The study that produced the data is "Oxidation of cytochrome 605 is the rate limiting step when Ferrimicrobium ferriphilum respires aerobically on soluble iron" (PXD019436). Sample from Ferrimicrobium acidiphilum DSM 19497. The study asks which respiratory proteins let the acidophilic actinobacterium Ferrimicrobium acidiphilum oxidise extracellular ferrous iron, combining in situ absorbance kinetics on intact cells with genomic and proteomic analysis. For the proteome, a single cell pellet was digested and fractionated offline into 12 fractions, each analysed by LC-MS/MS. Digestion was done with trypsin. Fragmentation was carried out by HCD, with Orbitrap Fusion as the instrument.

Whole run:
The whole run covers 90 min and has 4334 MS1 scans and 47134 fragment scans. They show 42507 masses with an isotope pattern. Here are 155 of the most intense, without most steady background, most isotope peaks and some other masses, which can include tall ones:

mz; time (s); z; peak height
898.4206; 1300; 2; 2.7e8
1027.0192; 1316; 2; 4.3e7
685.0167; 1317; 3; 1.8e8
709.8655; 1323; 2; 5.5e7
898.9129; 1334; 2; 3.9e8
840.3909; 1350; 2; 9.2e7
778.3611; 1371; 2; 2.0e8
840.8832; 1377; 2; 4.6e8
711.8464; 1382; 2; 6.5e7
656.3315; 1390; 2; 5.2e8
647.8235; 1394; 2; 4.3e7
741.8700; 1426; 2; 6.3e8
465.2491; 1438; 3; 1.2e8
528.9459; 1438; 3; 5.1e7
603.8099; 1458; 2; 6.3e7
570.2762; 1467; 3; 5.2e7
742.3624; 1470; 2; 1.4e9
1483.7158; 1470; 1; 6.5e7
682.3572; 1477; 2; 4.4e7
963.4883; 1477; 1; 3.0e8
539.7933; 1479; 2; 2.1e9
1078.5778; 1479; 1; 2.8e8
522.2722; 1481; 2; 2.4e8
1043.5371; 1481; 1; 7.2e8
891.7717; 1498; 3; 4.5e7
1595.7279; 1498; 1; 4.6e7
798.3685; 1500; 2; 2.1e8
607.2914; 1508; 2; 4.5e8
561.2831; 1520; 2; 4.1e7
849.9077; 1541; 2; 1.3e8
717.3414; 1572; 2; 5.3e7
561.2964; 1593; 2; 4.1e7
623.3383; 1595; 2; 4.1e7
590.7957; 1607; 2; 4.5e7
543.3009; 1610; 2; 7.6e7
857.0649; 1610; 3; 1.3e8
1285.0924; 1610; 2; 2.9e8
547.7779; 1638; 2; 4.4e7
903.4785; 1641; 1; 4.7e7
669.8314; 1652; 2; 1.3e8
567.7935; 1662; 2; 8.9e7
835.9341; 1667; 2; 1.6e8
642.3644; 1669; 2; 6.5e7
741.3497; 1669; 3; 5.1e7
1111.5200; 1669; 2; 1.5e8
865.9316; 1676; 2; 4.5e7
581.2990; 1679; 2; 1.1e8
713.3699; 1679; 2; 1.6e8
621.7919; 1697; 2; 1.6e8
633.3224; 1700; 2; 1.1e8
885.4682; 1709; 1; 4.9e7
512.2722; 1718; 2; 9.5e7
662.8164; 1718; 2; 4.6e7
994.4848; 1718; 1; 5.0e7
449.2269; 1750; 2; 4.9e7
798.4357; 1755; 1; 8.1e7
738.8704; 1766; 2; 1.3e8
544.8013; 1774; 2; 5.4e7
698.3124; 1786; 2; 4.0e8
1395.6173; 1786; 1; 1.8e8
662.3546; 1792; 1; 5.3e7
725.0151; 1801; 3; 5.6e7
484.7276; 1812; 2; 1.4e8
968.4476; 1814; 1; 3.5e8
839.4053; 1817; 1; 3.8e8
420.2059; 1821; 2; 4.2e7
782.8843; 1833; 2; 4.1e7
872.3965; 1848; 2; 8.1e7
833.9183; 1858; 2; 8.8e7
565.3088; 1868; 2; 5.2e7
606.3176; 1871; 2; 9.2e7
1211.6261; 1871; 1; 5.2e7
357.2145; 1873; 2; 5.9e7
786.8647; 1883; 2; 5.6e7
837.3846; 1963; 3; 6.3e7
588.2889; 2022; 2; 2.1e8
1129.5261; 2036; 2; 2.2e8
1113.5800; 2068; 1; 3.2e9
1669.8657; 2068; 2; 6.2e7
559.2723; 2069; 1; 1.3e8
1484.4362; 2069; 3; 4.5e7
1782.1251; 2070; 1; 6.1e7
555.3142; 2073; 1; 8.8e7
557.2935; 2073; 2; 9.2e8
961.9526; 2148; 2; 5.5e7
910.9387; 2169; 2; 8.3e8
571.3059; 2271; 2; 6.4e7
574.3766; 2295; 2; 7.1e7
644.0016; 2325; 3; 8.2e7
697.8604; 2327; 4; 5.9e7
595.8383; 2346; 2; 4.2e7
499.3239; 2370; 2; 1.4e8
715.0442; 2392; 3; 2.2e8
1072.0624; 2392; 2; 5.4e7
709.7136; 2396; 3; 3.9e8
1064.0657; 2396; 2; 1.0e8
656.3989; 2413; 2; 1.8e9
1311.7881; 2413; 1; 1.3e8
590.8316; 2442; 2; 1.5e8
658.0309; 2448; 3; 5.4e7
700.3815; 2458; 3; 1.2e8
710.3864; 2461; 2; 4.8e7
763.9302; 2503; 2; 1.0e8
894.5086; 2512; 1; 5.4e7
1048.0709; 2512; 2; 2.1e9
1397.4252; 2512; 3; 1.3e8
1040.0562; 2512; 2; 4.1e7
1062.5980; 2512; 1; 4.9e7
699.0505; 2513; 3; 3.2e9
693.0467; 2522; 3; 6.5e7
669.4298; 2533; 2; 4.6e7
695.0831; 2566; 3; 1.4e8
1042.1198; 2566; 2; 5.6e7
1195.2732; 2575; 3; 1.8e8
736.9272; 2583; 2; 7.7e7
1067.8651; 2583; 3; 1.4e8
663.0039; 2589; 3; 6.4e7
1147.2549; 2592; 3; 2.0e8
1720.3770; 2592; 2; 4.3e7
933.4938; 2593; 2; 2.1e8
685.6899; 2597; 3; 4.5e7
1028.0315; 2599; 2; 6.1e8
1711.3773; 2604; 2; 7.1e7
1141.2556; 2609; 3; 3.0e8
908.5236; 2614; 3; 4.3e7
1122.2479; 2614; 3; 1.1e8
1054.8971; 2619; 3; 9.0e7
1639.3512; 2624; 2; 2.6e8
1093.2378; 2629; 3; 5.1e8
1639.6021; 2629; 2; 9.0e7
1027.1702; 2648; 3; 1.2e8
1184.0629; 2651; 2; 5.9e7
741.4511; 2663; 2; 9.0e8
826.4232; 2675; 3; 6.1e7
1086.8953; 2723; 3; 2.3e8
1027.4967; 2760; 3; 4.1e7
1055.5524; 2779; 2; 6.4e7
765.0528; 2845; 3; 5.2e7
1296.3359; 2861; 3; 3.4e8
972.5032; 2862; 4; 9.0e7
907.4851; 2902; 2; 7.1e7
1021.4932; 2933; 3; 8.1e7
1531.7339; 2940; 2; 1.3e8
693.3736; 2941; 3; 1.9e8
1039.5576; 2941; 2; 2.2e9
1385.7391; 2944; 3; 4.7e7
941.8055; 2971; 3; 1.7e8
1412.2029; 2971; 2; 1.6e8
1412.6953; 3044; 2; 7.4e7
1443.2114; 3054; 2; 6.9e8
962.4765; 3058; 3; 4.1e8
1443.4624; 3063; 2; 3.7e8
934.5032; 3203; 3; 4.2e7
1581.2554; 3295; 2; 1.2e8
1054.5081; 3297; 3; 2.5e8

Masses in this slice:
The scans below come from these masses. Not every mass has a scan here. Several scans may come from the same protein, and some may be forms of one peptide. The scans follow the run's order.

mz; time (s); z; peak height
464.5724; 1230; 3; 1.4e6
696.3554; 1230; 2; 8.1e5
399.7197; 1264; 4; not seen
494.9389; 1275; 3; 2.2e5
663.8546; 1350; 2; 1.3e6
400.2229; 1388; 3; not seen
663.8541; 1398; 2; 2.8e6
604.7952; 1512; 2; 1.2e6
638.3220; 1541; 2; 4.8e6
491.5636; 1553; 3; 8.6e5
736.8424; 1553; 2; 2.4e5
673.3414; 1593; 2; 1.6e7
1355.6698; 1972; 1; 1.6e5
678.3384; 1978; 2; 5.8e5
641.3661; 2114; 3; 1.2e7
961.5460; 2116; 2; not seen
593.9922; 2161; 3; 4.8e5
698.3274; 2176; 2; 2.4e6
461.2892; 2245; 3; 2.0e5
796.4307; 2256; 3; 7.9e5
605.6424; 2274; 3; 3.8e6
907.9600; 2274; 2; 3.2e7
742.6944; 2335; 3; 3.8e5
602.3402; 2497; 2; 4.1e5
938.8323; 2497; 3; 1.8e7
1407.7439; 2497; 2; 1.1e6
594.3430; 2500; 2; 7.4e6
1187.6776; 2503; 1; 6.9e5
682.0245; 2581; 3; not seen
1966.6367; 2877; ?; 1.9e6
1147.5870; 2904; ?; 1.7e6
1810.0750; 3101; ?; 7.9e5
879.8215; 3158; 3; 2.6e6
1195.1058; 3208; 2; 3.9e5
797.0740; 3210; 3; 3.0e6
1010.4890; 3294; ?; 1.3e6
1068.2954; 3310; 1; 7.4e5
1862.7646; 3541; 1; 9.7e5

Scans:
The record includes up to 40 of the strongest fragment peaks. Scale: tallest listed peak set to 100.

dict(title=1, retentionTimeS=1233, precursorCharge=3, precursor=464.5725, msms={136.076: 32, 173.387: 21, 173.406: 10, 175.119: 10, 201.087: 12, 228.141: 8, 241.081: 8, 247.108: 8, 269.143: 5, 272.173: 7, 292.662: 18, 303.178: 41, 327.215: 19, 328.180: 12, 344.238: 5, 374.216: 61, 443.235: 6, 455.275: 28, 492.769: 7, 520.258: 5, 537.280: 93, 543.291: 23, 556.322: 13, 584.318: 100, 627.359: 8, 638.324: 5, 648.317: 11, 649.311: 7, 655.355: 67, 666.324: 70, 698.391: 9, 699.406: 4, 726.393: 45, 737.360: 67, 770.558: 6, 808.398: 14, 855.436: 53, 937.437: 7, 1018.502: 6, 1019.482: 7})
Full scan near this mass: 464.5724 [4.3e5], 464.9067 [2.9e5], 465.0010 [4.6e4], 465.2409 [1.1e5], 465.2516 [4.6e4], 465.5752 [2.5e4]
First choice: RAVQEAAEYAGAR
Probability correct: 0.99
Source protein: Cell shape-determining protein MreB (mreB1, A0A0D8FY42)
Assigned peaks:
136.076	Y immonium
175.119	y1
201.087	internal EA
269.143	y5^2
292.662	b5^2
303.178	y3
327.215	b3
328.180	b6^2
374.216	y4
455.275	b4
520.258	y5-17
537.280	y5
556.322	a5
584.318	b5
627.359	a6
638.324	b6-17
648.317	y6-18
655.355	b6
666.324	y6
726.393	b7
737.360	y7
808.398	y8
855.436	b8
937.437	y9
1018.502	b9

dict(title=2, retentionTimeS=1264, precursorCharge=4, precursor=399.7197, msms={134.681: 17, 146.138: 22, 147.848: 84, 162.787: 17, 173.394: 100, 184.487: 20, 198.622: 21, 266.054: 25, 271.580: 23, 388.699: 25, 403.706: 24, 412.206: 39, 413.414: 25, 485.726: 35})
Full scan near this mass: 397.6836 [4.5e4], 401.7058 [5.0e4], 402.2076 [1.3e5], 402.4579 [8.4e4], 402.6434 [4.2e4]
First choice: RLHEETGM(ox)PIVVAK
Probability correct: 0.60
Source protein: Cell shape-determining protein MreB (mreB1, A0A0D8FY42), if the peptide is right
Assigned peaks:
412.206	b7^2
485.726	b8^2

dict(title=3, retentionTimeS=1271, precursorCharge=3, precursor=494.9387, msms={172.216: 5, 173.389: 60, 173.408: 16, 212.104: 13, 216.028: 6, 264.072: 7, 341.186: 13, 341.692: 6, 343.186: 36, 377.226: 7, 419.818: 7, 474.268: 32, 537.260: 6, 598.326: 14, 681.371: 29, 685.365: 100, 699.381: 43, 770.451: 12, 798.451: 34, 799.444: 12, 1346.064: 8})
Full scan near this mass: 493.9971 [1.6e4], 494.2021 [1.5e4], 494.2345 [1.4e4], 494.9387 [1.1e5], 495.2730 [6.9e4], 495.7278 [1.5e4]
First choice: RAVAAQ(deam)TVPNPTTR
Probability correct: 0.85
Source protein: alpha-amylase (FEAC_27480, A0A0D8FQG2)
Assigned peaks:
212.104	internal PN
341.186	b7-18^2
343.186	y6^2
474.268	y4
681.371	b7-18
685.365	y6
699.381	b7
770.451	a8
798.451	b8

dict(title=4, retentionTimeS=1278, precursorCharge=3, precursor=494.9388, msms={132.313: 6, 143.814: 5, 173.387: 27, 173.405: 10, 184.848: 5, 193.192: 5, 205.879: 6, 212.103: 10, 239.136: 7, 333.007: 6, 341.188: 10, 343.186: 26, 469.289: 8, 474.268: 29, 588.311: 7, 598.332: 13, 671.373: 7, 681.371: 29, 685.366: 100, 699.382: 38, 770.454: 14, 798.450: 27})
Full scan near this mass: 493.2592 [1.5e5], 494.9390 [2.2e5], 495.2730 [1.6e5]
Same precursor as scan 3 and at about the same time. Recurring here: scan 3's b7, b8, y4, y6 and y6^2.
First choice: RAVAAQ(deam)TVPNPTTR
Probability correct: 0.90
Source protein: alpha-amylase (FEAC_27480, A0A0D8FQG2)
Assigned peaks:
212.103	internal PN
341.188	b7-18^2
343.186	y6^2
469.289	b5
474.268	y4
588.311	y5
598.332	b6
681.371	b7-18
685.366	y6
699.382	b7
770.454	a8
798.450	b8

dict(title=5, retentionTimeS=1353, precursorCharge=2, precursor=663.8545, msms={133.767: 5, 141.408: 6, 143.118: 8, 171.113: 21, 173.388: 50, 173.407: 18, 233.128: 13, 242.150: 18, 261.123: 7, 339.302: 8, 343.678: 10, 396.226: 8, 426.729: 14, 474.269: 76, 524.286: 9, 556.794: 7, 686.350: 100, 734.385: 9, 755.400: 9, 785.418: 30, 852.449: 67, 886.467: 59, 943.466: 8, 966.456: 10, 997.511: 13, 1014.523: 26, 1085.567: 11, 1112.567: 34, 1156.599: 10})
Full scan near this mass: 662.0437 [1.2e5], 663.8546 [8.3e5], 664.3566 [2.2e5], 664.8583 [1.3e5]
First choice: AVAAQTVPN(deam)PTTR
Probability correct: 0.98
Source protein: alpha-amylase (FEAC_27480, A0A0D8FQG2)
Assigned peaks:
143.118	a2
171.113	b2
242.150	b3
343.678	y6^2
474.269	y4
524.286	b6-18
686.350	y6
785.418	y7
886.467	y8
1014.523	y9
1085.567	y10
1156.599	y11

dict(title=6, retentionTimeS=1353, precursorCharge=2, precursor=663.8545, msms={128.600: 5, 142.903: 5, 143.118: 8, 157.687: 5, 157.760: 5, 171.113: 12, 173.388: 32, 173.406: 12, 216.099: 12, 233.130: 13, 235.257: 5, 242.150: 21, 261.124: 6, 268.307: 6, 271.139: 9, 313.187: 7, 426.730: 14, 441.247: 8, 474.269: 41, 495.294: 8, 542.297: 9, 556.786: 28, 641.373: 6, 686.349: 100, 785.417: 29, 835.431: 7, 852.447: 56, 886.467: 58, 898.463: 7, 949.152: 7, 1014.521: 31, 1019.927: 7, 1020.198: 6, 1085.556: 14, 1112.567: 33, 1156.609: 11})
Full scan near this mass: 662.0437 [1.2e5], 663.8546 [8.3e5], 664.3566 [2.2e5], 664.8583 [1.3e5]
Same precursor as scan 5 and at about the same time. Shared peaks include that scan's b3, y4, y6, y7, y8, y9, y10 and y11.
First choice: AVAAQTVPN(deam)PTTR
Probability correct: 0.90
Source protein: alpha-amylase (FEAC_27480, A0A0D8FQG2)
Assigned peaks:
143.118	a2
171.113	b2
242.150	b3
271.139	internal AAQ
313.187	b4
441.247	b5
474.269	y4
542.297	b6
641.373	b7
686.349	y6
785.417	y7
835.431	b9-18
886.467	y8
1014.521	y9
1085.556	y10
1156.609	y11

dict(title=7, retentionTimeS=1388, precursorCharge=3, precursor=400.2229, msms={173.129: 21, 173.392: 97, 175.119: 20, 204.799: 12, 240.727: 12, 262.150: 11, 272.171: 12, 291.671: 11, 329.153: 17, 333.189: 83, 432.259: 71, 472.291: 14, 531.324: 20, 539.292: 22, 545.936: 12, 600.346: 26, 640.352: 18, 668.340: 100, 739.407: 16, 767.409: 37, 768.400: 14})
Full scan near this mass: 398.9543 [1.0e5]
First choice: GDRPLEVVASR
Probability correct: 0.99
Source protein: Valine--tRNA ligase (valS, A0A0D8FVX9)
Assigned peaks:
175.119	y1
262.150	y2
329.153	b3
333.189	y3
432.259	y4
531.324	y5
539.292	b5
668.340	b6
739.407	a7
767.409	b7

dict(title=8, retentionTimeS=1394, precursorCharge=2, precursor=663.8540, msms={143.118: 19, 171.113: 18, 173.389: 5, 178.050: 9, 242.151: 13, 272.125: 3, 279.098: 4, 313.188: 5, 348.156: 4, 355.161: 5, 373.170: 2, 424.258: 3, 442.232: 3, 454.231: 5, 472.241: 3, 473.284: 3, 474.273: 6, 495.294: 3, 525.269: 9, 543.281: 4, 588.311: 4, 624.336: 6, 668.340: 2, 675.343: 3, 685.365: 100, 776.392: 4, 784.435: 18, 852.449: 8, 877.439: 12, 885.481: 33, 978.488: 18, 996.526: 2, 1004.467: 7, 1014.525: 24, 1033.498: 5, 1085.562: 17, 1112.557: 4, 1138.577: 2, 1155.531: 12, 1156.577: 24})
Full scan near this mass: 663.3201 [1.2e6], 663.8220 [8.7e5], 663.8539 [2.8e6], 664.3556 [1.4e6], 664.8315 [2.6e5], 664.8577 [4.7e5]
Same precursor as scan 5. A modification may sit on another residue here, which would move the fragments between the two sites. The peaks in common include scan 5's b2, b3, y4, y9 and y10.
First choice: AVAAQ(deam)TVPNPTTR
Probability correct: 0.99
Source protein: alpha-amylase (FEAC_27480, A0A0D8FQG2)
Assigned peaks:
143.118	a2
171.113	b2
242.151	b3
272.125	internal AAQ(deam)
313.188	b4
373.170	internal AAQ(deam)T
442.232	b5
474.273	y4
525.269	b6-18
543.281	b6
588.311	y5
624.336	b7-18
668.340	y6-17
685.365	y6
784.435	y7
885.481	y8
1014.525	y9
1085.562	y10

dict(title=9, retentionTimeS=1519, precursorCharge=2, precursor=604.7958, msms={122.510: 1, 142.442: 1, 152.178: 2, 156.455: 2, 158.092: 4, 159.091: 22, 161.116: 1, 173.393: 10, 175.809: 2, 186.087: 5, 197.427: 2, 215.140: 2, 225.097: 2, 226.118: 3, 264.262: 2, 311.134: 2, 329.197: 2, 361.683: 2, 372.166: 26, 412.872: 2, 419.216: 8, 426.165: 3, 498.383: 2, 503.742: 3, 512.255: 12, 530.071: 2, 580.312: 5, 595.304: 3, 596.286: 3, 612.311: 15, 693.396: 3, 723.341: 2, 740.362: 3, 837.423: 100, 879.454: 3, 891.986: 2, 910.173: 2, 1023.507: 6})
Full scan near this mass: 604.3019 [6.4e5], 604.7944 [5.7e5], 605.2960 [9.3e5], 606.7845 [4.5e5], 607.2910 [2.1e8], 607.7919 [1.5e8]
First choice: NAWPQPGEGPR
Probability correct: 0.99
Source protein: Valine--tRNA ligase (valS, A0A0D8FVX9)
Assigned peaks:
158.092	a2
159.091	W immonium
186.087	b2
226.118	internal PQ
329.197	y3
361.683	y7-18^2
372.166	b3
419.216	y8^2
503.742	y9-17^2
512.255	y9^2
596.286	parent-17^2
612.311	y6
723.341	y7-17
740.362	y7
837.423	y8
1023.507	y9

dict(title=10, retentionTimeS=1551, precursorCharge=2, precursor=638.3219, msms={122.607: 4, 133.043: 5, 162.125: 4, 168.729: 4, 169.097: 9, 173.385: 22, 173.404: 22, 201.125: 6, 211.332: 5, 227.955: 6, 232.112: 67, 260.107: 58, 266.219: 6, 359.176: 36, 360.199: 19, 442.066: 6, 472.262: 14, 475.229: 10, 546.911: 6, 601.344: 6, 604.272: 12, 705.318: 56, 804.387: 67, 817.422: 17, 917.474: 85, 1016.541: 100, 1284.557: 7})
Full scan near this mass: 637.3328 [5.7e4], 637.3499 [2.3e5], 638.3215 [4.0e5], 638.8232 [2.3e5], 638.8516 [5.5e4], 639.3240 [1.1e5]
First choice: C(cam)VVLVTEDGQR
Probability correct: 0.99
Source protein: Putative sugar kinase YdjH (ydjH, A0A0D8FYT1)
Assigned peaks:
133.043	a1
201.125	internal VT
232.112	a2
260.107	b2
359.176	b3
360.199	y3
472.262	b4
475.229	y4
604.272	y5
705.318	y6
804.387	y7
917.474	y8
1016.541	y9

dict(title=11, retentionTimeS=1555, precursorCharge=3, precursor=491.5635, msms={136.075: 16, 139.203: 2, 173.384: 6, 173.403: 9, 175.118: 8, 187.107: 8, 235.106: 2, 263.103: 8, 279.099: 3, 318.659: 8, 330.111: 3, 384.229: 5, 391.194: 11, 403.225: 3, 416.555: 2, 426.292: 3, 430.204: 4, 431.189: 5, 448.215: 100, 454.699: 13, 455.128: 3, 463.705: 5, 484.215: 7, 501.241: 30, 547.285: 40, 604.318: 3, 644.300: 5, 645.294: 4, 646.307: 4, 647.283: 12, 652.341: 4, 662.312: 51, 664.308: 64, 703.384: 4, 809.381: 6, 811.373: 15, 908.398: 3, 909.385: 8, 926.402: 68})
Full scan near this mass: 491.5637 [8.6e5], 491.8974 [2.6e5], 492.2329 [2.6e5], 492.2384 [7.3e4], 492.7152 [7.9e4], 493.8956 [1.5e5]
First choice: QRTDYFDVGSER
Probability correct: 0.99
Source protein: Uncharacterized protein (FEAC_03810, A0A0D8FXK9)
Assigned peaks:
136.075	Y immonium
175.118	y1
263.103	internal FD
279.099	internal DY
391.194	y3
430.204	y4-18
431.189	y4-17
448.215	y4
454.699	b7-18^2
463.705	b7^2
484.215	b4-17
501.241	b4
547.285	y5
644.300	y6-18
647.283	b5-17
662.312	y6
664.308	b5
809.381	y7
811.373	b6
908.398	b7-18
926.402	b7

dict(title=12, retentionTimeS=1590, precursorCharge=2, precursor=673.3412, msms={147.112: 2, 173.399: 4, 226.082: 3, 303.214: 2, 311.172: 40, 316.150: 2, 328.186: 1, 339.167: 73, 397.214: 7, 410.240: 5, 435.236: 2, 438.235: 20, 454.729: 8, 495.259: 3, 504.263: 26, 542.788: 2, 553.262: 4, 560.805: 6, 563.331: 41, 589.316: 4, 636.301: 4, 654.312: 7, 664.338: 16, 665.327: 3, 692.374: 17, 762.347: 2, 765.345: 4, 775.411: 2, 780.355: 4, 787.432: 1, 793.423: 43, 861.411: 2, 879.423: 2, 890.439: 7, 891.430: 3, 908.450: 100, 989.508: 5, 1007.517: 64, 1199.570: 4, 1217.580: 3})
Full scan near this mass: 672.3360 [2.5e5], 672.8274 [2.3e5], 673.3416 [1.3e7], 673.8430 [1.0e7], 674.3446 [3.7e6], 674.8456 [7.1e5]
First choice: AN(-nh3)GIVDTEPYRK
Probability correct: 0.75
Source protein: Phosphoserine aminotransferase (serC, A0A0D8FYL1), if the peptide is right
Assigned peaks:
147.112	y1
226.082	b3
303.214	y2
311.172	a4
316.150	internal VDT
328.186	internal IVD
339.167	b4
397.214	y6^2
410.240	a5
438.235	b5
454.729	y7^2
495.259	y8-18^2
504.263	y8^2
553.262	b6
560.805	y9^2
563.331	y4
589.316	y10^2
636.301	b7-18
654.312	b7
664.338	parent-18^2
692.374	y5
765.345	b8-18
775.411	y6-18
793.423	y6
890.439	y7-18
891.430	y7-17
908.450	y7
989.508	y8-18
1007.517	y8
1199.570	b11

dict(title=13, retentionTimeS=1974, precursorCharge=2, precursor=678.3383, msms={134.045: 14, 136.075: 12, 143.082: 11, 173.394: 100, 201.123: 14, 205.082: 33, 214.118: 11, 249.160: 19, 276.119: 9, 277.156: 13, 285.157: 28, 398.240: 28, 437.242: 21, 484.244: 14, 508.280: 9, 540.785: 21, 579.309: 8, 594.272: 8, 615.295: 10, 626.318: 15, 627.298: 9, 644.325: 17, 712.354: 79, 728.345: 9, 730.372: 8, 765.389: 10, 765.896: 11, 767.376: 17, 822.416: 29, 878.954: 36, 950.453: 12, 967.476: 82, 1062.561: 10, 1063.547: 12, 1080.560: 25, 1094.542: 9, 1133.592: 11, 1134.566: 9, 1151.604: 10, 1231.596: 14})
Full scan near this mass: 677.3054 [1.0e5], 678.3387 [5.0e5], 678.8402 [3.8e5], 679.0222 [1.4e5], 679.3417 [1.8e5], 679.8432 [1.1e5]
First choice: VTLDNTPPELAAD
Probability correct: 0.99
Source protein: Cell shape-determining protein MreB (mreB1, A0A0D8FY42)
Assigned peaks:
134.045	y1
143.082	internal AA
201.123	b2
205.082	y2
276.119	y3
437.242	internal PPEL
508.280	internal PPELA
615.295	y6
626.318	b6-18
627.298	b6-17
644.325	b6
712.354	y7
950.453	b9-17
967.476	b9
1062.561	b10-18
1080.560	b10
1133.592	b11-18
1134.566	b11-17
1151.604	b11

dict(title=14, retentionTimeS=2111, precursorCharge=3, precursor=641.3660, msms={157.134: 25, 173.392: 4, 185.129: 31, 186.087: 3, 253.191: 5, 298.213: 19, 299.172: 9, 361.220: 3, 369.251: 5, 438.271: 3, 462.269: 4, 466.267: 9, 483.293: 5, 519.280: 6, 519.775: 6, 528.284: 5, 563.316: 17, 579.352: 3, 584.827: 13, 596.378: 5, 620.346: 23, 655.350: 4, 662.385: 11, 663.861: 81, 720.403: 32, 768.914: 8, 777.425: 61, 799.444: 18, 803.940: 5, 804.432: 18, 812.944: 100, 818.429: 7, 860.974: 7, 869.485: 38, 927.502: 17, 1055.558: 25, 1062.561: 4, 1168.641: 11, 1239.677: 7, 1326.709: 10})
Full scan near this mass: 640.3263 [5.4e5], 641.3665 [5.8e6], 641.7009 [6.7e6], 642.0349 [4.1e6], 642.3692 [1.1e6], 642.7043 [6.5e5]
First choice: ALIANLSAIQQHVTTSVR
Probability correct: 0.99
Source protein: Histidine--tRNA ligase (hisS, A0A0D8FTV4)
Assigned peaks:
157.134	a2
185.129	b2
186.087	internal AN
298.213	b3
299.172	internal IAN
361.220	y3
369.251	b4
462.269	y4
466.267	b5-17
483.293	b5
519.280	y9-18^2
519.775	y9-17^2
528.284	y9^2
563.316	y5
579.352	b6-17
584.827	y10^2
596.378	b6
620.346	y11^2
655.350	y12-17^2
662.385	y6
663.861	y12^2
720.403	y13^2
768.914	y14-17^2
777.425	y14^2
799.444	y7
803.940	y15-18^2
804.432	y15-17^2
812.944	y15^2
860.974	y16-17^2
869.485	y16^2
927.502	y8
1055.558	y9
1168.641	y10
1239.677	y11
1326.709	y12

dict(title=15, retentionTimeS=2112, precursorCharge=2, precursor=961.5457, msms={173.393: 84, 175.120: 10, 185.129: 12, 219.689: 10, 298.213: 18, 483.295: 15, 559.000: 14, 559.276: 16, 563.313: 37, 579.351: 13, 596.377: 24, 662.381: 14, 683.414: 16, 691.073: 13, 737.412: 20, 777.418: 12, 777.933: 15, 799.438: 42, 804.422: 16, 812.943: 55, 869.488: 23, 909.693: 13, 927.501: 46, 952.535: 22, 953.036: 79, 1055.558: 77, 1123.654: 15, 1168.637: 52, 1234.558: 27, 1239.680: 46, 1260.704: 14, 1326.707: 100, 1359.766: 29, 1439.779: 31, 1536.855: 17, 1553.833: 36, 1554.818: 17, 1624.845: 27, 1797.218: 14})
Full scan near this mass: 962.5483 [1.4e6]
Same neutral mass as scan 14, in a different charge state and at about the same time. Recurring here: scan 14's y8, y9, y10, y11, y12, y14^2, y15^2 and y16^2.
First choice: ALIANLSAIQQHVTTSVR
Probability correct: 0.99
Source protein: Histidine--tRNA ligase (hisS, A0A0D8FTV4)
Assigned peaks:
175.120	y1
185.129	b2
298.213	b3
483.295	b5
563.313	y5
579.351	b6-17
596.377	b6
662.381	y6
683.414	b7
737.412	b8-17
777.418	y14^2
799.438	y7
804.422	y15-17^2
812.943	y15^2
869.488	y16^2
927.501	y8
952.535	parent-18^2
953.036	parent-17^2
1055.558	y9
1123.654	b11
1168.637	y10
1239.680	y11
1260.704	b12
1326.707	y12
1359.766	b13
1439.779	y13
1553.833	y14
1624.845	y15

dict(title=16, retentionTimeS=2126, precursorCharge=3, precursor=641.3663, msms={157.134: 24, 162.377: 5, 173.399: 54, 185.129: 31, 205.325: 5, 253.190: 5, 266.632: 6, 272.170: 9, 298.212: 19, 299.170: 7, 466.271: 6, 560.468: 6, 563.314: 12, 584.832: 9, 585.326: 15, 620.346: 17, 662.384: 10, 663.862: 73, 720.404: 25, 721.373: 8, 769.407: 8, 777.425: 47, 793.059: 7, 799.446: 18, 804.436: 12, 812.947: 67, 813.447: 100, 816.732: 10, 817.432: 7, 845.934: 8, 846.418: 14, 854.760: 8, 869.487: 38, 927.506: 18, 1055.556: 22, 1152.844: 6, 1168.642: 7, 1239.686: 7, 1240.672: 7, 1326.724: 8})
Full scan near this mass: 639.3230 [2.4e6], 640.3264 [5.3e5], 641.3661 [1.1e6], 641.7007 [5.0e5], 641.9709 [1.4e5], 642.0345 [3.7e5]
Same neutral mass as scan 15, at another charge and at about the same time. Recurring here: that scan's y8, y9, y10, y11, y12, y14^2, y15^2 and y16^2.
First choice: ALIANLSAIQQHVTTSVR
Probability correct: 0.99
Source protein: Histidine--tRNA ligase (hisS, A0A0D8FTV4)
Assigned peaks:
157.134	a2
185.129	b2
298.212	b3
299.170	internal IAN
466.271	b5-17
563.314	y5
584.832	y10^2
620.346	y11^2
662.384	y6
663.862	y12^2
720.404	y13^2
777.425	y14^2
799.446	y7
804.436	y15-17^2
812.947	y15^2
813.447	y15^2 isotope
869.487	y16^2
927.506	y8
1055.556	y9
1168.642	y10
1239.686	y11
1326.724	y12

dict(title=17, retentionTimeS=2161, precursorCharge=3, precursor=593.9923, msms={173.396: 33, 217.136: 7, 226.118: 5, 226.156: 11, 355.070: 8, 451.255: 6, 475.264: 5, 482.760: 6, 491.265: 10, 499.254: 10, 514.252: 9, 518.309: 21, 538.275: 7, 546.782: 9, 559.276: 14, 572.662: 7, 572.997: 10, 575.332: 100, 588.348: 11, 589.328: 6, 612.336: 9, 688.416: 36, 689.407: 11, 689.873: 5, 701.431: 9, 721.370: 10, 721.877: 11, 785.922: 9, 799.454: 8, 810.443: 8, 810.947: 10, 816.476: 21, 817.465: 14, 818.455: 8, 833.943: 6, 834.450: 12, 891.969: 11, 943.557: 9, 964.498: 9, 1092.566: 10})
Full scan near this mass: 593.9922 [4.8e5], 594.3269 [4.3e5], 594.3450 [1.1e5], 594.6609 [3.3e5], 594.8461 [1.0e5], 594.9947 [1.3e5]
First choice: LPKPFYAM(ox)QLGPVFR
Probability correct: 0.99
Source protein: Histidine--tRNA ligase (hisS, A0A0D8FTV4)
Assigned peaks:
226.156	internal PK
518.309	y4
538.275	b9-17^2
546.782	b9^2
572.662	parent-64^3
572.997	parent-64^3 isotope
575.332	y5
688.416	y6
721.370	y12^2
721.877	y12^2 isotope
799.454	b7-18
816.476	y7
817.465	b7
833.943	y14^2
834.450	y14^2 isotope
964.498	b8
1092.566	b9

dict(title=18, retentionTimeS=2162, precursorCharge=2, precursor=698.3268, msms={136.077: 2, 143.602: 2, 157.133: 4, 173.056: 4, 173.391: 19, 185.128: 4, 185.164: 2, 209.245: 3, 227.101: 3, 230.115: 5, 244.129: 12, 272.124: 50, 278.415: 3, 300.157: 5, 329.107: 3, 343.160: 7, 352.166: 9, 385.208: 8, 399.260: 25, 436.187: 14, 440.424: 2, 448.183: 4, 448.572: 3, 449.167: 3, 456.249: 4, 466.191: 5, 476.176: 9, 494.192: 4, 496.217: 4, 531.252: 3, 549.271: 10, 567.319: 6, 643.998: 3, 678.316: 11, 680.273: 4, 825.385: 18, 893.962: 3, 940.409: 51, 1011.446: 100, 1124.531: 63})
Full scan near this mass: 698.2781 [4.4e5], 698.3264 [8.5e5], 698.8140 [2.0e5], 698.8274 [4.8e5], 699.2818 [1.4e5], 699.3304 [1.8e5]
First choice: DGVIADFEIC(cam)EK
Probability correct: 0.99
Source protein: Cell shape-determining protein MreB (mreB1, A0A0D8FY42)
Assigned peaks:
157.133	internal IA-28
173.056	b2
185.128	internal IA
244.129	a3
272.124	b3
300.157	internal IAD
385.208	b4
436.187	y3
456.249	b5
549.271	y4
678.316	y5
825.385	y6
940.409	y7
1011.446	y8
1124.531	y9

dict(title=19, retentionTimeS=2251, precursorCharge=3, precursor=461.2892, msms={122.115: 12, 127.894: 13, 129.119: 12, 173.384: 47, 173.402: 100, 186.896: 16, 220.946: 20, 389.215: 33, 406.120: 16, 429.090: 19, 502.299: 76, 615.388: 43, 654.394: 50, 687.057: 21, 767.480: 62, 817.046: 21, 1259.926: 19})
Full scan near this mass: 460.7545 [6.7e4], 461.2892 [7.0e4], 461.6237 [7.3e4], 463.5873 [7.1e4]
First choice: IREIAALLLVDR
Probability correct: 0.90
Source protein: Stage V sporulation protein K (spoVK, A0A0D8FWP3)
Assigned peaks:
389.215	y3
502.299	y4
615.388	y5
654.394	b6
767.480	b7

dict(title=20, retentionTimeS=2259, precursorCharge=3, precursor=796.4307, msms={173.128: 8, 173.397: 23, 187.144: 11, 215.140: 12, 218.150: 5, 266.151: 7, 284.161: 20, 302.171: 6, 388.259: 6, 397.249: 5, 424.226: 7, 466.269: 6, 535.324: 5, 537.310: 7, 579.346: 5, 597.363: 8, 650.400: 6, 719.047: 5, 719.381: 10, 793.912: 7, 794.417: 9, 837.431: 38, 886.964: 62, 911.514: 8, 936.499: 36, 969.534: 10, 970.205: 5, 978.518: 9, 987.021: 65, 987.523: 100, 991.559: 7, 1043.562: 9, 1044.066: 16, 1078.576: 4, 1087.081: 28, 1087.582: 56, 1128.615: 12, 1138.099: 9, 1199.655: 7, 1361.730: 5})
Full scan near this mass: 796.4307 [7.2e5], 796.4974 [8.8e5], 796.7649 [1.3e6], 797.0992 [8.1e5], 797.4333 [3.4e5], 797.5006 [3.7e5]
First choice: LTSITVVSC(cam)NLAHTQQVFGIAK
Probability correct: 0.99
Source protein: Septum formation-related domain-containing protein (FEAC_27440, A0A0D8FRB0)
Assigned peaks:
187.144	a2
215.140	b2
218.150	y2
284.161	b3-18
302.171	b3
388.259	y4
397.249	b4-18
535.324	y5
597.363	b6-18
793.912	y14^2
794.417	y14^2 isotope
837.431	y15^2
886.964	y16^2
936.499	y17^2
978.518	y18-17^2
987.021	y18^2
987.523	y18^2 isotope
991.559	y9
1043.562	y19^2
1044.066	y19^2 isotope
1078.576	y20-17^2
1087.081	y20^2
1087.582	y20^2 isotope
1128.615	y10
1199.655	y11

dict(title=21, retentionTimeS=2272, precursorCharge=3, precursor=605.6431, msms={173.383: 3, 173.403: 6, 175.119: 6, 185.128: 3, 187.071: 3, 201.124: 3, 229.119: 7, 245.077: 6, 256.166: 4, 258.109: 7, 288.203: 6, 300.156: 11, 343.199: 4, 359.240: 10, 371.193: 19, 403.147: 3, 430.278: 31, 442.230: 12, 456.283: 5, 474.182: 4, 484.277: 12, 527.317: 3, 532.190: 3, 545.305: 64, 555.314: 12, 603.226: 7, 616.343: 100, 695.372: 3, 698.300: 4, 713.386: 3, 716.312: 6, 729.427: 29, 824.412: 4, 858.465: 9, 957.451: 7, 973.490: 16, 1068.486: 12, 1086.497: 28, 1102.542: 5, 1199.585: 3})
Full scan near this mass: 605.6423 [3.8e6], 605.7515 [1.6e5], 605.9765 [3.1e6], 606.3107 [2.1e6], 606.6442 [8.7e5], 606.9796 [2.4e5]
First choice: LDAALAGTEDELADAALR
Probability correct: 0.99
Source protein: Histidine--tRNA ligase (hisS, A0A0D8FTV4)
Assigned peaks:
175.119	y1
185.128	internal AL
187.071	internal DA
201.124	a2
229.119	b2
245.077	internal ED
256.166	internal AAL
258.109	internal DAA
288.203	y2
300.156	b3
343.199	a4
359.240	y3
371.193	b4
403.147	internal GTED
430.278	y4
456.283	a5
484.277	b5
527.317	a6
545.305	y5
555.314	b6
616.343	y6
695.372	b8-18
713.386	b8
729.427	y7
824.412	b9-18
858.465	y8
957.451	b10
973.490	y9
1068.486	b11-18
1086.497	b11
1102.542	y10
1199.585	b12

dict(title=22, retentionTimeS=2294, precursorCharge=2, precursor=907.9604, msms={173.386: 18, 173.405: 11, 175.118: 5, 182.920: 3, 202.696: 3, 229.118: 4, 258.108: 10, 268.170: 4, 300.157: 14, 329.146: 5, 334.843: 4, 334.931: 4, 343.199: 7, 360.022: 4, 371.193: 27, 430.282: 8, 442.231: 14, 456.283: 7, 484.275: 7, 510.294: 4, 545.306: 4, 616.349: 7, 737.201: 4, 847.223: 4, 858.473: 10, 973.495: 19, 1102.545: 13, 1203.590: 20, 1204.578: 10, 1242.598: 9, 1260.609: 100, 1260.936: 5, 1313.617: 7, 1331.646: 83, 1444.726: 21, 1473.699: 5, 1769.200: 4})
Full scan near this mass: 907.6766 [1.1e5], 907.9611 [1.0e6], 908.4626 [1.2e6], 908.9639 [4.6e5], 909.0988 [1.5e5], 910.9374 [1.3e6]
The same neutral mass as scan 21, in a different charge state and at about the same time. Recurring here: that scan's b5, y1, y4, y5, y6, y8, y9 and y10.
First choice: LDAALAGTEDELADAALR
Probability correct: 0.99
Source protein: Histidine--tRNA ligase (hisS, A0A0D8FTV4)
Assigned peaks:
175.118	y1
229.118	b2
258.108	internal DAA
300.157	b3
329.146	internal ADAA
343.199	a4
371.193	b4
430.282	y4
456.283	a5
484.275	b5
545.306	y5
616.349	y6
858.473	y8
973.495	y9
1102.545	y10
1203.590	y11
1242.598	y12-18
1260.609	y12
1313.617	y13-18
1331.646	y13
1444.726	y14

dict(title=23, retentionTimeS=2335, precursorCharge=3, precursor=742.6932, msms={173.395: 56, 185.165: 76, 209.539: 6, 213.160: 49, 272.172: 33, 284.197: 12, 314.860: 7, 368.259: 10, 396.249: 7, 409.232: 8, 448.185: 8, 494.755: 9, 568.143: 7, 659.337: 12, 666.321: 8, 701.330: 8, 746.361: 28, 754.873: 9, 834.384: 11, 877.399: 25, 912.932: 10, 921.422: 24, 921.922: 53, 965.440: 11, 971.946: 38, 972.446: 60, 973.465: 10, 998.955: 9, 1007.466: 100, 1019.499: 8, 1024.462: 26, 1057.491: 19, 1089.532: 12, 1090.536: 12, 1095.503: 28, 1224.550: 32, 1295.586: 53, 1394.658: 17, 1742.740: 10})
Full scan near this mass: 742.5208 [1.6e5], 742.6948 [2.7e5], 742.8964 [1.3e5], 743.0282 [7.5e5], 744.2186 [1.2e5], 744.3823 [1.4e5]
First choice: LVATSSC(cam)LVAEAFMSSYHPR
Probability correct: 0.99
Source protein: Glucose--fructose oxidoreductase (gfo, A0A0D8FUJ7)
Assigned peaks:
185.165	a2
213.160	b2
272.172	y2
284.197	b3
409.232	y3
448.185	internal SSC(cam)L
701.330	b7-18
746.361	y6
834.384	y14^2
877.399	y7
921.422	y16^2
971.946	y17^2
972.446	y17^2 isotope
998.955	y18-17^2
1007.466	y18^2
1024.462	y8
1095.503	y9
1224.550	y10
1295.586	y11
1394.658	y12

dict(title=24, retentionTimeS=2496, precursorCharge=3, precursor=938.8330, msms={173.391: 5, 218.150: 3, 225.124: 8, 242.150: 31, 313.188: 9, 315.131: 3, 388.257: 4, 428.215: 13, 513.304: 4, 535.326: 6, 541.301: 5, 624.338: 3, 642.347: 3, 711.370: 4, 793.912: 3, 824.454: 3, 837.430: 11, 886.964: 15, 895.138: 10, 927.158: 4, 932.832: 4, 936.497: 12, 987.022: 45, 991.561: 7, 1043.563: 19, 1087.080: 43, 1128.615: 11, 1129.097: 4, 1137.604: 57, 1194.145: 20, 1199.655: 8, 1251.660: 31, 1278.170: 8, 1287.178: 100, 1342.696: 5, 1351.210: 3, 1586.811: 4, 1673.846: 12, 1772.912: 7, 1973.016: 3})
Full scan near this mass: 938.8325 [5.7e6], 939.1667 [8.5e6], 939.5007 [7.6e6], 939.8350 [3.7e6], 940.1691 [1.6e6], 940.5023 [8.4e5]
Against scan 20, the neutral mass is about 427.21 Da heavier. Recurring here: scan 20's y11, y14^2, y15^2, y16^2, y17^2, y18^2, y19^2 and y20^2. Shifted by that mass: that scan's b2 to 642.347 (b6 here).
First choice: IQADLTSITVVSC(cam)NLAHTQQVFGIAK
Probability correct: 0.99
Source protein: Septum formation-related domain-containing protein (FEAC_27440, A0A0D8FRB0)
Assigned peaks:
218.150	y2
225.124	b2-17
242.150	b2
313.188	b3
315.131	internal QAD
388.257	y4
428.215	b4
513.304	a5
535.326	y5
541.301	b5
624.338	b6-18
642.347	b6
711.370	b7-18
793.912	y14^2
824.454	b8-18
837.430	y15^2
886.964	y16^2
932.832	parent-18^3
936.497	y17^2
987.022	y18^2
991.561	y9
1043.563	y19^2
1087.080	y20^2
1128.615	y10
1129.097	y21-17^2
1137.604	y21^2
1194.145	y22^2
1199.655	y11
1251.660	y23^2
1278.170	y24-18^2
1287.178	y24^2
1342.696	y25-17^2
1351.210	y25^2
1586.811	y14
1673.846	y15
1772.912	y16

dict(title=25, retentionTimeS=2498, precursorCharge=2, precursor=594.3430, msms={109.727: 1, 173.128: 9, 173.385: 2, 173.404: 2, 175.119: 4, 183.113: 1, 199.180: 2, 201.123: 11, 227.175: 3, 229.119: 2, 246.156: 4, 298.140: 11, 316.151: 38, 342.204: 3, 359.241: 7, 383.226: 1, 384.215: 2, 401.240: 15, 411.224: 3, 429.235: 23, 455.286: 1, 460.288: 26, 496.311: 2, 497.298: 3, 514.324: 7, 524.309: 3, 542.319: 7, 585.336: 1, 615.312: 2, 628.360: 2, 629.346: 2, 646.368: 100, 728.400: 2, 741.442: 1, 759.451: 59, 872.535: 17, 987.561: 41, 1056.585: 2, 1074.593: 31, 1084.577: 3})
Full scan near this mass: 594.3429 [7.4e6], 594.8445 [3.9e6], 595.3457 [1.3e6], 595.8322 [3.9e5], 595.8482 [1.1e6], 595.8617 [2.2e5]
First choice: LSDLLWTLAR
Probability correct: 0.99
Source protein: Corrinoid adenosyltransferase (yvqK, A0A0D8FY76)
Assigned peaks:
173.128	a2
175.119	y1
183.113	b2-18
199.180	internal LL-28
201.123	b2
227.175	internal LL
229.119	internal DL
246.156	y2
298.140	b3-18
316.151	b3
342.204	internal DLL
359.241	y3
401.240	a4
411.224	b4-18
429.235	b4
460.288	y4
514.324	a5
524.309	b5-18
542.319	b5
585.336	parent-18^2
628.360	y5-18
629.346	y5-17
646.368	y5
728.400	b6
741.442	y6-18
759.451	y6
872.535	y7
987.561	y8
1056.585	y9-18
1074.593	y9

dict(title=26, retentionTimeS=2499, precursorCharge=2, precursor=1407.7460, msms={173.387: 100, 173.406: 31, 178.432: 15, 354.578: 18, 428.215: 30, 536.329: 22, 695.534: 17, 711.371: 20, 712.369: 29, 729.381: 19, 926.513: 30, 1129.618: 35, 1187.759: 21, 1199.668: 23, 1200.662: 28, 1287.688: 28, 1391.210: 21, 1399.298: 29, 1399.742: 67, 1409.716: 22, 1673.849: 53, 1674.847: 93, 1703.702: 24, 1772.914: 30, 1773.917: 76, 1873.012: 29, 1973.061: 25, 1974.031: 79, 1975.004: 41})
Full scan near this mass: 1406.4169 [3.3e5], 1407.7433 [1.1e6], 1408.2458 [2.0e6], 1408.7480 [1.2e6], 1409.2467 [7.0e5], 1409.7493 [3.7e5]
The same neutral mass as scan 24, at another charge and at about the same time. Shared peaks include scan 24's b4, y11, y15 and y16.
First choice: IQADLTSITVVSC(cam)NLAHTQQVFGIAK
Probability correct: 0.60
Source protein: Septum formation-related domain-containing protein (FEAC_27440, A0A0D8FRB0), if the peptide is right
Assigned peaks:
428.215	b4
711.371	b7-18
729.381	b7
1199.668	y11
1200.662	y11 isotope
1673.849	y15
1674.847	y15 isotope
1772.914	y16

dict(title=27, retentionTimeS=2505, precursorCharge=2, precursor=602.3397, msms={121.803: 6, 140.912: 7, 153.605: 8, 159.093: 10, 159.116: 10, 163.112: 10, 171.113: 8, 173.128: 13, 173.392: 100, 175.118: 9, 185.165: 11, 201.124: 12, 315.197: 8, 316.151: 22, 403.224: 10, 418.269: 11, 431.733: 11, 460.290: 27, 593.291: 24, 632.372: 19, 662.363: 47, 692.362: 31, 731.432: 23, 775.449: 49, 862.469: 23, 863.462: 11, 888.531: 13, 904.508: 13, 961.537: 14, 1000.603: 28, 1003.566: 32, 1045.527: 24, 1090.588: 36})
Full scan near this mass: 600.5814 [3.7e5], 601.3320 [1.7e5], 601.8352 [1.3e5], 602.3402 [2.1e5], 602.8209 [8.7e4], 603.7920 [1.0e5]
Against scan 25, this peptide measures about 15.99 Da heavier. Recurring here: that scan's b2, b3, y1 and y4. Moved by the same mass: that scan's y5 to 662.363, y6 to 775.449, y7 to 888.531, y8 to 1003.566, y9 to 1090.588.
First choice: LSDLLW(ox)TLAR
Probability correct: 0.90
Source protein: Corrinoid adenosyltransferase (yvqK, A0A0D8FY76)
Assigned peaks:
159.093	W immonium
173.128	a2
175.118	y1
201.124	b2
316.151	b3
460.290	y4
662.363	y5
775.449	y6
888.531	y7
1003.566	y8
1090.588	y9

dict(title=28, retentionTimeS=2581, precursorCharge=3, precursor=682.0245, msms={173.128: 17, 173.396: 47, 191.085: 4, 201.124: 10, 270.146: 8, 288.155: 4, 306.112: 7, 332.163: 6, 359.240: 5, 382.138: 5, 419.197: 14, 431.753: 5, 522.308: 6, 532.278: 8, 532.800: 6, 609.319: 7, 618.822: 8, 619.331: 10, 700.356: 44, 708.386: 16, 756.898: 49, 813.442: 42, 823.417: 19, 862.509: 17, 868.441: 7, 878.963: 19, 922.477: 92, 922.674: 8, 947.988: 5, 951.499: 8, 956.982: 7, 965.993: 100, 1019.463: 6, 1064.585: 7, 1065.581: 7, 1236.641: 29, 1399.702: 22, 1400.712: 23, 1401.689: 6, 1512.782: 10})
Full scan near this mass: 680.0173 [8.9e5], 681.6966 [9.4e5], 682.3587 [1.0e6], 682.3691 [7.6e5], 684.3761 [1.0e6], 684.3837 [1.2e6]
First choice: ISSMLLYGDLKDWYLAR
Probability correct: 0.99
Source protein: phosphoribosylaminoimidazolesuccinocarboxamide synthase (purC1, A0A0D8FWD6)
Assigned peaks:
173.128	a2
201.124	b2
270.146	b3-18
288.155	b3
306.112	internal SSM
332.163	internal SML
359.240	y3
419.197	b4
522.308	y4
532.278	b5
532.800	y8^2
618.822	y10^2
700.356	y11^2
708.386	y5
756.898	y12^2
813.442	y13^2
823.417	y6
878.963	y14^2
922.477	y15^2
951.499	y7
956.982	y16-18^2
965.993	y16^2
1064.585	y8
1065.581	y8 isotope
1236.641	y10
1399.702	y11
1400.712	y11 isotope
1512.782	y12

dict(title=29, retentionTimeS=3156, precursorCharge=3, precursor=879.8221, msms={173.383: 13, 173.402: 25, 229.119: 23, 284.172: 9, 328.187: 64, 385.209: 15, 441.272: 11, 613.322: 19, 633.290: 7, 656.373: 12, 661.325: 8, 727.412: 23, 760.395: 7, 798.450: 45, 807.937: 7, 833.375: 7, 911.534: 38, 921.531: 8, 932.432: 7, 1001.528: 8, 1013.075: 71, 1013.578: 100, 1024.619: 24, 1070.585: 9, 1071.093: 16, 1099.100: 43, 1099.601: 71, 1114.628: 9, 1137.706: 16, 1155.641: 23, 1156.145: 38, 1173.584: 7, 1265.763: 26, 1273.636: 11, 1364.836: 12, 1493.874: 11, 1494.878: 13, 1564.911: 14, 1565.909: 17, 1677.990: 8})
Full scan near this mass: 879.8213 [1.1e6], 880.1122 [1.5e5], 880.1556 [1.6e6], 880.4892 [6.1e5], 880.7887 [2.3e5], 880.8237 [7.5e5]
First choice: IDVLGDPSYLAEVQLLIAATSALHK
Probability correct: 0.99
Source protein: Histidine--tRNA ligase (hisS, A0A0D8FTV4)
Assigned peaks:
229.119	b2
284.172	y2
328.187	b3
385.209	internal DVLG
441.272	b4
613.322	b6
656.373	y6
661.325	internal PSYLAE
727.412	y7
798.450	y8
911.534	y9
1013.075	y19^2
1013.578	y19^2 isotope
1024.619	y10
1070.585	y20^2
1071.093	y20^2 isotope
1099.100	y21^2
1099.601	y21^2 isotope
1137.706	y11
1155.641	y22^2
1156.145	y22^2 isotope
1265.763	y12
1273.636	b12
1364.836	y13
1493.874	y14
1494.878	y14 isotope
1564.911	y15
1565.909	y15 isotope
1677.990	y16

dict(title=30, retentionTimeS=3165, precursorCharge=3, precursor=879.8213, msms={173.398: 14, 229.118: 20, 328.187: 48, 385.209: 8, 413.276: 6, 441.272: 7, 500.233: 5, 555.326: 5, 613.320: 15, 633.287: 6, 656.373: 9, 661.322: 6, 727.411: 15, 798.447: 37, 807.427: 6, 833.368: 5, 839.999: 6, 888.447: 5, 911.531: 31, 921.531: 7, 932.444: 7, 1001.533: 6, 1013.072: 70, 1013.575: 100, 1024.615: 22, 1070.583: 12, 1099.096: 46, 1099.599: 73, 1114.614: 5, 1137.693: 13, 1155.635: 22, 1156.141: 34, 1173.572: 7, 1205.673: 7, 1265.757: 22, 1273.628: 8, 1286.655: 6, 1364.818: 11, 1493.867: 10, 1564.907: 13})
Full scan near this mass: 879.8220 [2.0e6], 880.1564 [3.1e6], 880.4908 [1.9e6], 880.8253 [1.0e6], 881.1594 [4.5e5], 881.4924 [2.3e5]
The same precursor as scan 29 and at about the same time. Recurring here: scan 29's y12, y13, y14, y15, y19^2, y20^2, y21^2 and y22^2.
First choice: IDVLGDPSYLAEVQLLIAATSALHK
Probability correct: 0.99
Source protein: Histidine--tRNA ligase (hisS, A0A0D8FTV4)
Assigned peaks:
229.118	b2
328.187	b3
385.209	internal DVLG
413.276	a4
441.272	b4
555.326	y5
613.320	b6
656.373	y6
661.322	internal PSYLAE
727.411	y7
798.447	y8
911.531	y9
1013.072	y19^2
1013.575	y19^2 isotope
1024.615	y10
1070.583	y20^2
1099.096	y21^2
1099.599	y21^2 isotope
1137.693	y11
1155.635	y22^2
1156.141	y22^2 isotope
1265.757	y12
1273.628	b12
1364.818	y13
1493.867	y14
1564.907	y15

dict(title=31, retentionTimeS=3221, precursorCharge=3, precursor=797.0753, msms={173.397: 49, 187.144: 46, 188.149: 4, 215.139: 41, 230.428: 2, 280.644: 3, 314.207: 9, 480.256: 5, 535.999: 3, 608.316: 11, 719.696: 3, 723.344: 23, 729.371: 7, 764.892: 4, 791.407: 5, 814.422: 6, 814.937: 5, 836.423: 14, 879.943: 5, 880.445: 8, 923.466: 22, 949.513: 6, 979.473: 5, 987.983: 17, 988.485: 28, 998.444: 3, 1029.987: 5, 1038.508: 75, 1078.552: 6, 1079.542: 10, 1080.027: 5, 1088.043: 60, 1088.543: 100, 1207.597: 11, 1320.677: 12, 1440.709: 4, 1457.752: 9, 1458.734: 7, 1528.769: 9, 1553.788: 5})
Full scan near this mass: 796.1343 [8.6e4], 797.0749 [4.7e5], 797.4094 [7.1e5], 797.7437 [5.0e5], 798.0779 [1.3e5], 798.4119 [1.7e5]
First choice: TLVTESMVAHLEELIDQFSAR
Probability correct: 0.99
Source protein: Corrinoid adenosyltransferase (yvqK, A0A0D8FY76)
Assigned peaks:
187.144	a2
188.149	a2 isotope
215.139	b2
314.207	b3
480.256	y4
608.316	y5
723.344	y6
729.371	y12^2
764.892	y13^2
791.407	parent-17^3
814.422	y14^2
836.423	y7
879.943	y15^2
880.445	y15^2 isotope
923.466	y16^2
949.513	y8
979.473	y17-17^2
987.983	y17^2
988.485	y17^2 isotope
1029.987	y18-17^2
1038.508	y18^2
1078.552	y9
1088.043	y19^2
1088.543	y19^2 isotope
1207.597	y10
1320.677	y11
1440.709	b13
1457.752	y12
1528.769	y13
1553.788	b14

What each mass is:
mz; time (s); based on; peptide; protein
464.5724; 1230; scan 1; RAVQEAAEYAGAR; mreB1
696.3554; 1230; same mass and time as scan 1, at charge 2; RAVQEAAEYAGAR; mreB1
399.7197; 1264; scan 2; RLHEETGM(ox)PIVVAK (uncertain); mreB1, if the peptide is right
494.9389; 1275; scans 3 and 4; RAVAAQ(deam)TVPNPTTR; alpha-amylase (A0A0D8FQG2)
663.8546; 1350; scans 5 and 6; AVAAQTVPN(deam)PTTR; alpha-amylase (A0A0D8FQG2)
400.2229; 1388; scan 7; GDRPLEVVASR; valS
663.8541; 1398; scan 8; AVAAQ(deam)TVPNPTTR; alpha-amylase (A0A0D8FQG2)
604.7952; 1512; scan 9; NAWPQPGEGPR; valS
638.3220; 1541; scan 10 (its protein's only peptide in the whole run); C(cam)VVLVTEDGQR; ydjH (rests on one peptide)
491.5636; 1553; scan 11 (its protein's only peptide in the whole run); QRTDYFDVGSER; Uncharacterized protein (A0A0D8FXK9) (rests on one peptide)
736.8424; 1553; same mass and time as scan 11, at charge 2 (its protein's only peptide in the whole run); QRTDYFDVGSER; Uncharacterized protein (A0A0D8FXK9) (rests on one peptide)
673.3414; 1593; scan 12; AN(-nh3)GIVDTEPYRK (uncertain); serC, if the peptide is right
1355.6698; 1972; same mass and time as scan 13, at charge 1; VTLDNTPPELAAD; mreB1
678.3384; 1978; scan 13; VTLDNTPPELAAD; mreB1
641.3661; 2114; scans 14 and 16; ALIANLSAIQQHVTTSVR; hisS
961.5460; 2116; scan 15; ALIANLSAIQQHVTTSVR; hisS
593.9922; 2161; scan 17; LPKPFYAM(ox)QLGPVFR; hisS
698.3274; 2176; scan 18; DGVIADFEIC(cam)EK; mreB1
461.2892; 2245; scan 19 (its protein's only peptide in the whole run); IREIAALLLVDR; spoVK (rests on one peptide)
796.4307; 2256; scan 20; LTSITVVSC(cam)NLAHTQQVFGIAK; Septum formation-related domain-containing protein (A0A0D8FRB0)
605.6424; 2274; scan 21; LDAALAGTEDELADAALR; hisS
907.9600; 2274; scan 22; LDAALAGTEDELADAALR; hisS
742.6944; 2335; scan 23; LVATSSC(cam)LVAEAFMSSYHPR; gfo
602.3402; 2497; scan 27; LSDLLW(ox)TLAR; yvqK
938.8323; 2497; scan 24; IQADLTSITVVSC(cam)NLAHTQQVFGIAK; Septum formation-related domain-containing protein (A0A0D8FRB0)
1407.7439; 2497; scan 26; IQADLTSITVVSC(cam)NLAHTQQVFGIAK (uncertain); Septum formation-related domain-containing protein (A0A0D8FRB0), if the peptide is right
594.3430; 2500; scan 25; LSDLLWTLAR; yvqK
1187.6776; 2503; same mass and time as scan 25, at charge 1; LSDLLWTLAR; yvqK
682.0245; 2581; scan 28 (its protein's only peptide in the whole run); ISSMLLYGDLKDWYLAR; purC1 (rests on one peptide)
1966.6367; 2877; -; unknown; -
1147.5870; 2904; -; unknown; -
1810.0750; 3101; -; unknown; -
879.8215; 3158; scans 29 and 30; IDVLGDPSYLAEVQLLIAATSALHK; hisS
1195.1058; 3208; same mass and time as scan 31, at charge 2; TLVTESMVAHLEELIDQFSAR; yvqK
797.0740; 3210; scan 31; TLVTESMVAHLEELIDQFSAR; yvqK
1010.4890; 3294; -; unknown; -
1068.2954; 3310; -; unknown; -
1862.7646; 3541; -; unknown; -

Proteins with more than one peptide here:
- Scans 1, 13 and 18: 3 peptides of Cell shape-determining protein MreB (mreB1, A0A0D8FY42). These scans cover residues 74-85, 118-130 and 268-280 of its 343 residues. Scan 2 may belong here too.
- Scans 3, 4, 5, 6 and 8: 2 peptides of alpha-amylase (FEAC_27480, A0A0D8FQG2). These scans cover residues 251-264 of its 1825 residues.
- Scans 7 and 9: 2 peptides of Valine--tRNA ligase (valS, A0A0D8FVX9). These scans cover residues 384-394 and 767-777 of its 873 residues.
- Scans 14, 15, 16, 17, 21, 22, 29 and 30: 4 peptides of Histidine--tRNA ligase (hisS, A0A0D8FTV4). These scans cover residues 73-90, 108-122, 139-163 and 252-269 of its 424 residues.
- Scans 20 and 24: 2 peptides of Septum formation-related domain-containing protein (FEAC_27440, A0A0D8FRB0). These scans cover residues 59-84 of its 162 residues. Scan 26 may belong here too.
- Scans 25, 27 and 31: 2 peptides of Corrinoid adenosyltransferase (yvqK, A0A0D8FY76). These scans cover residues 85-105 and 157-166 of its 181 residues.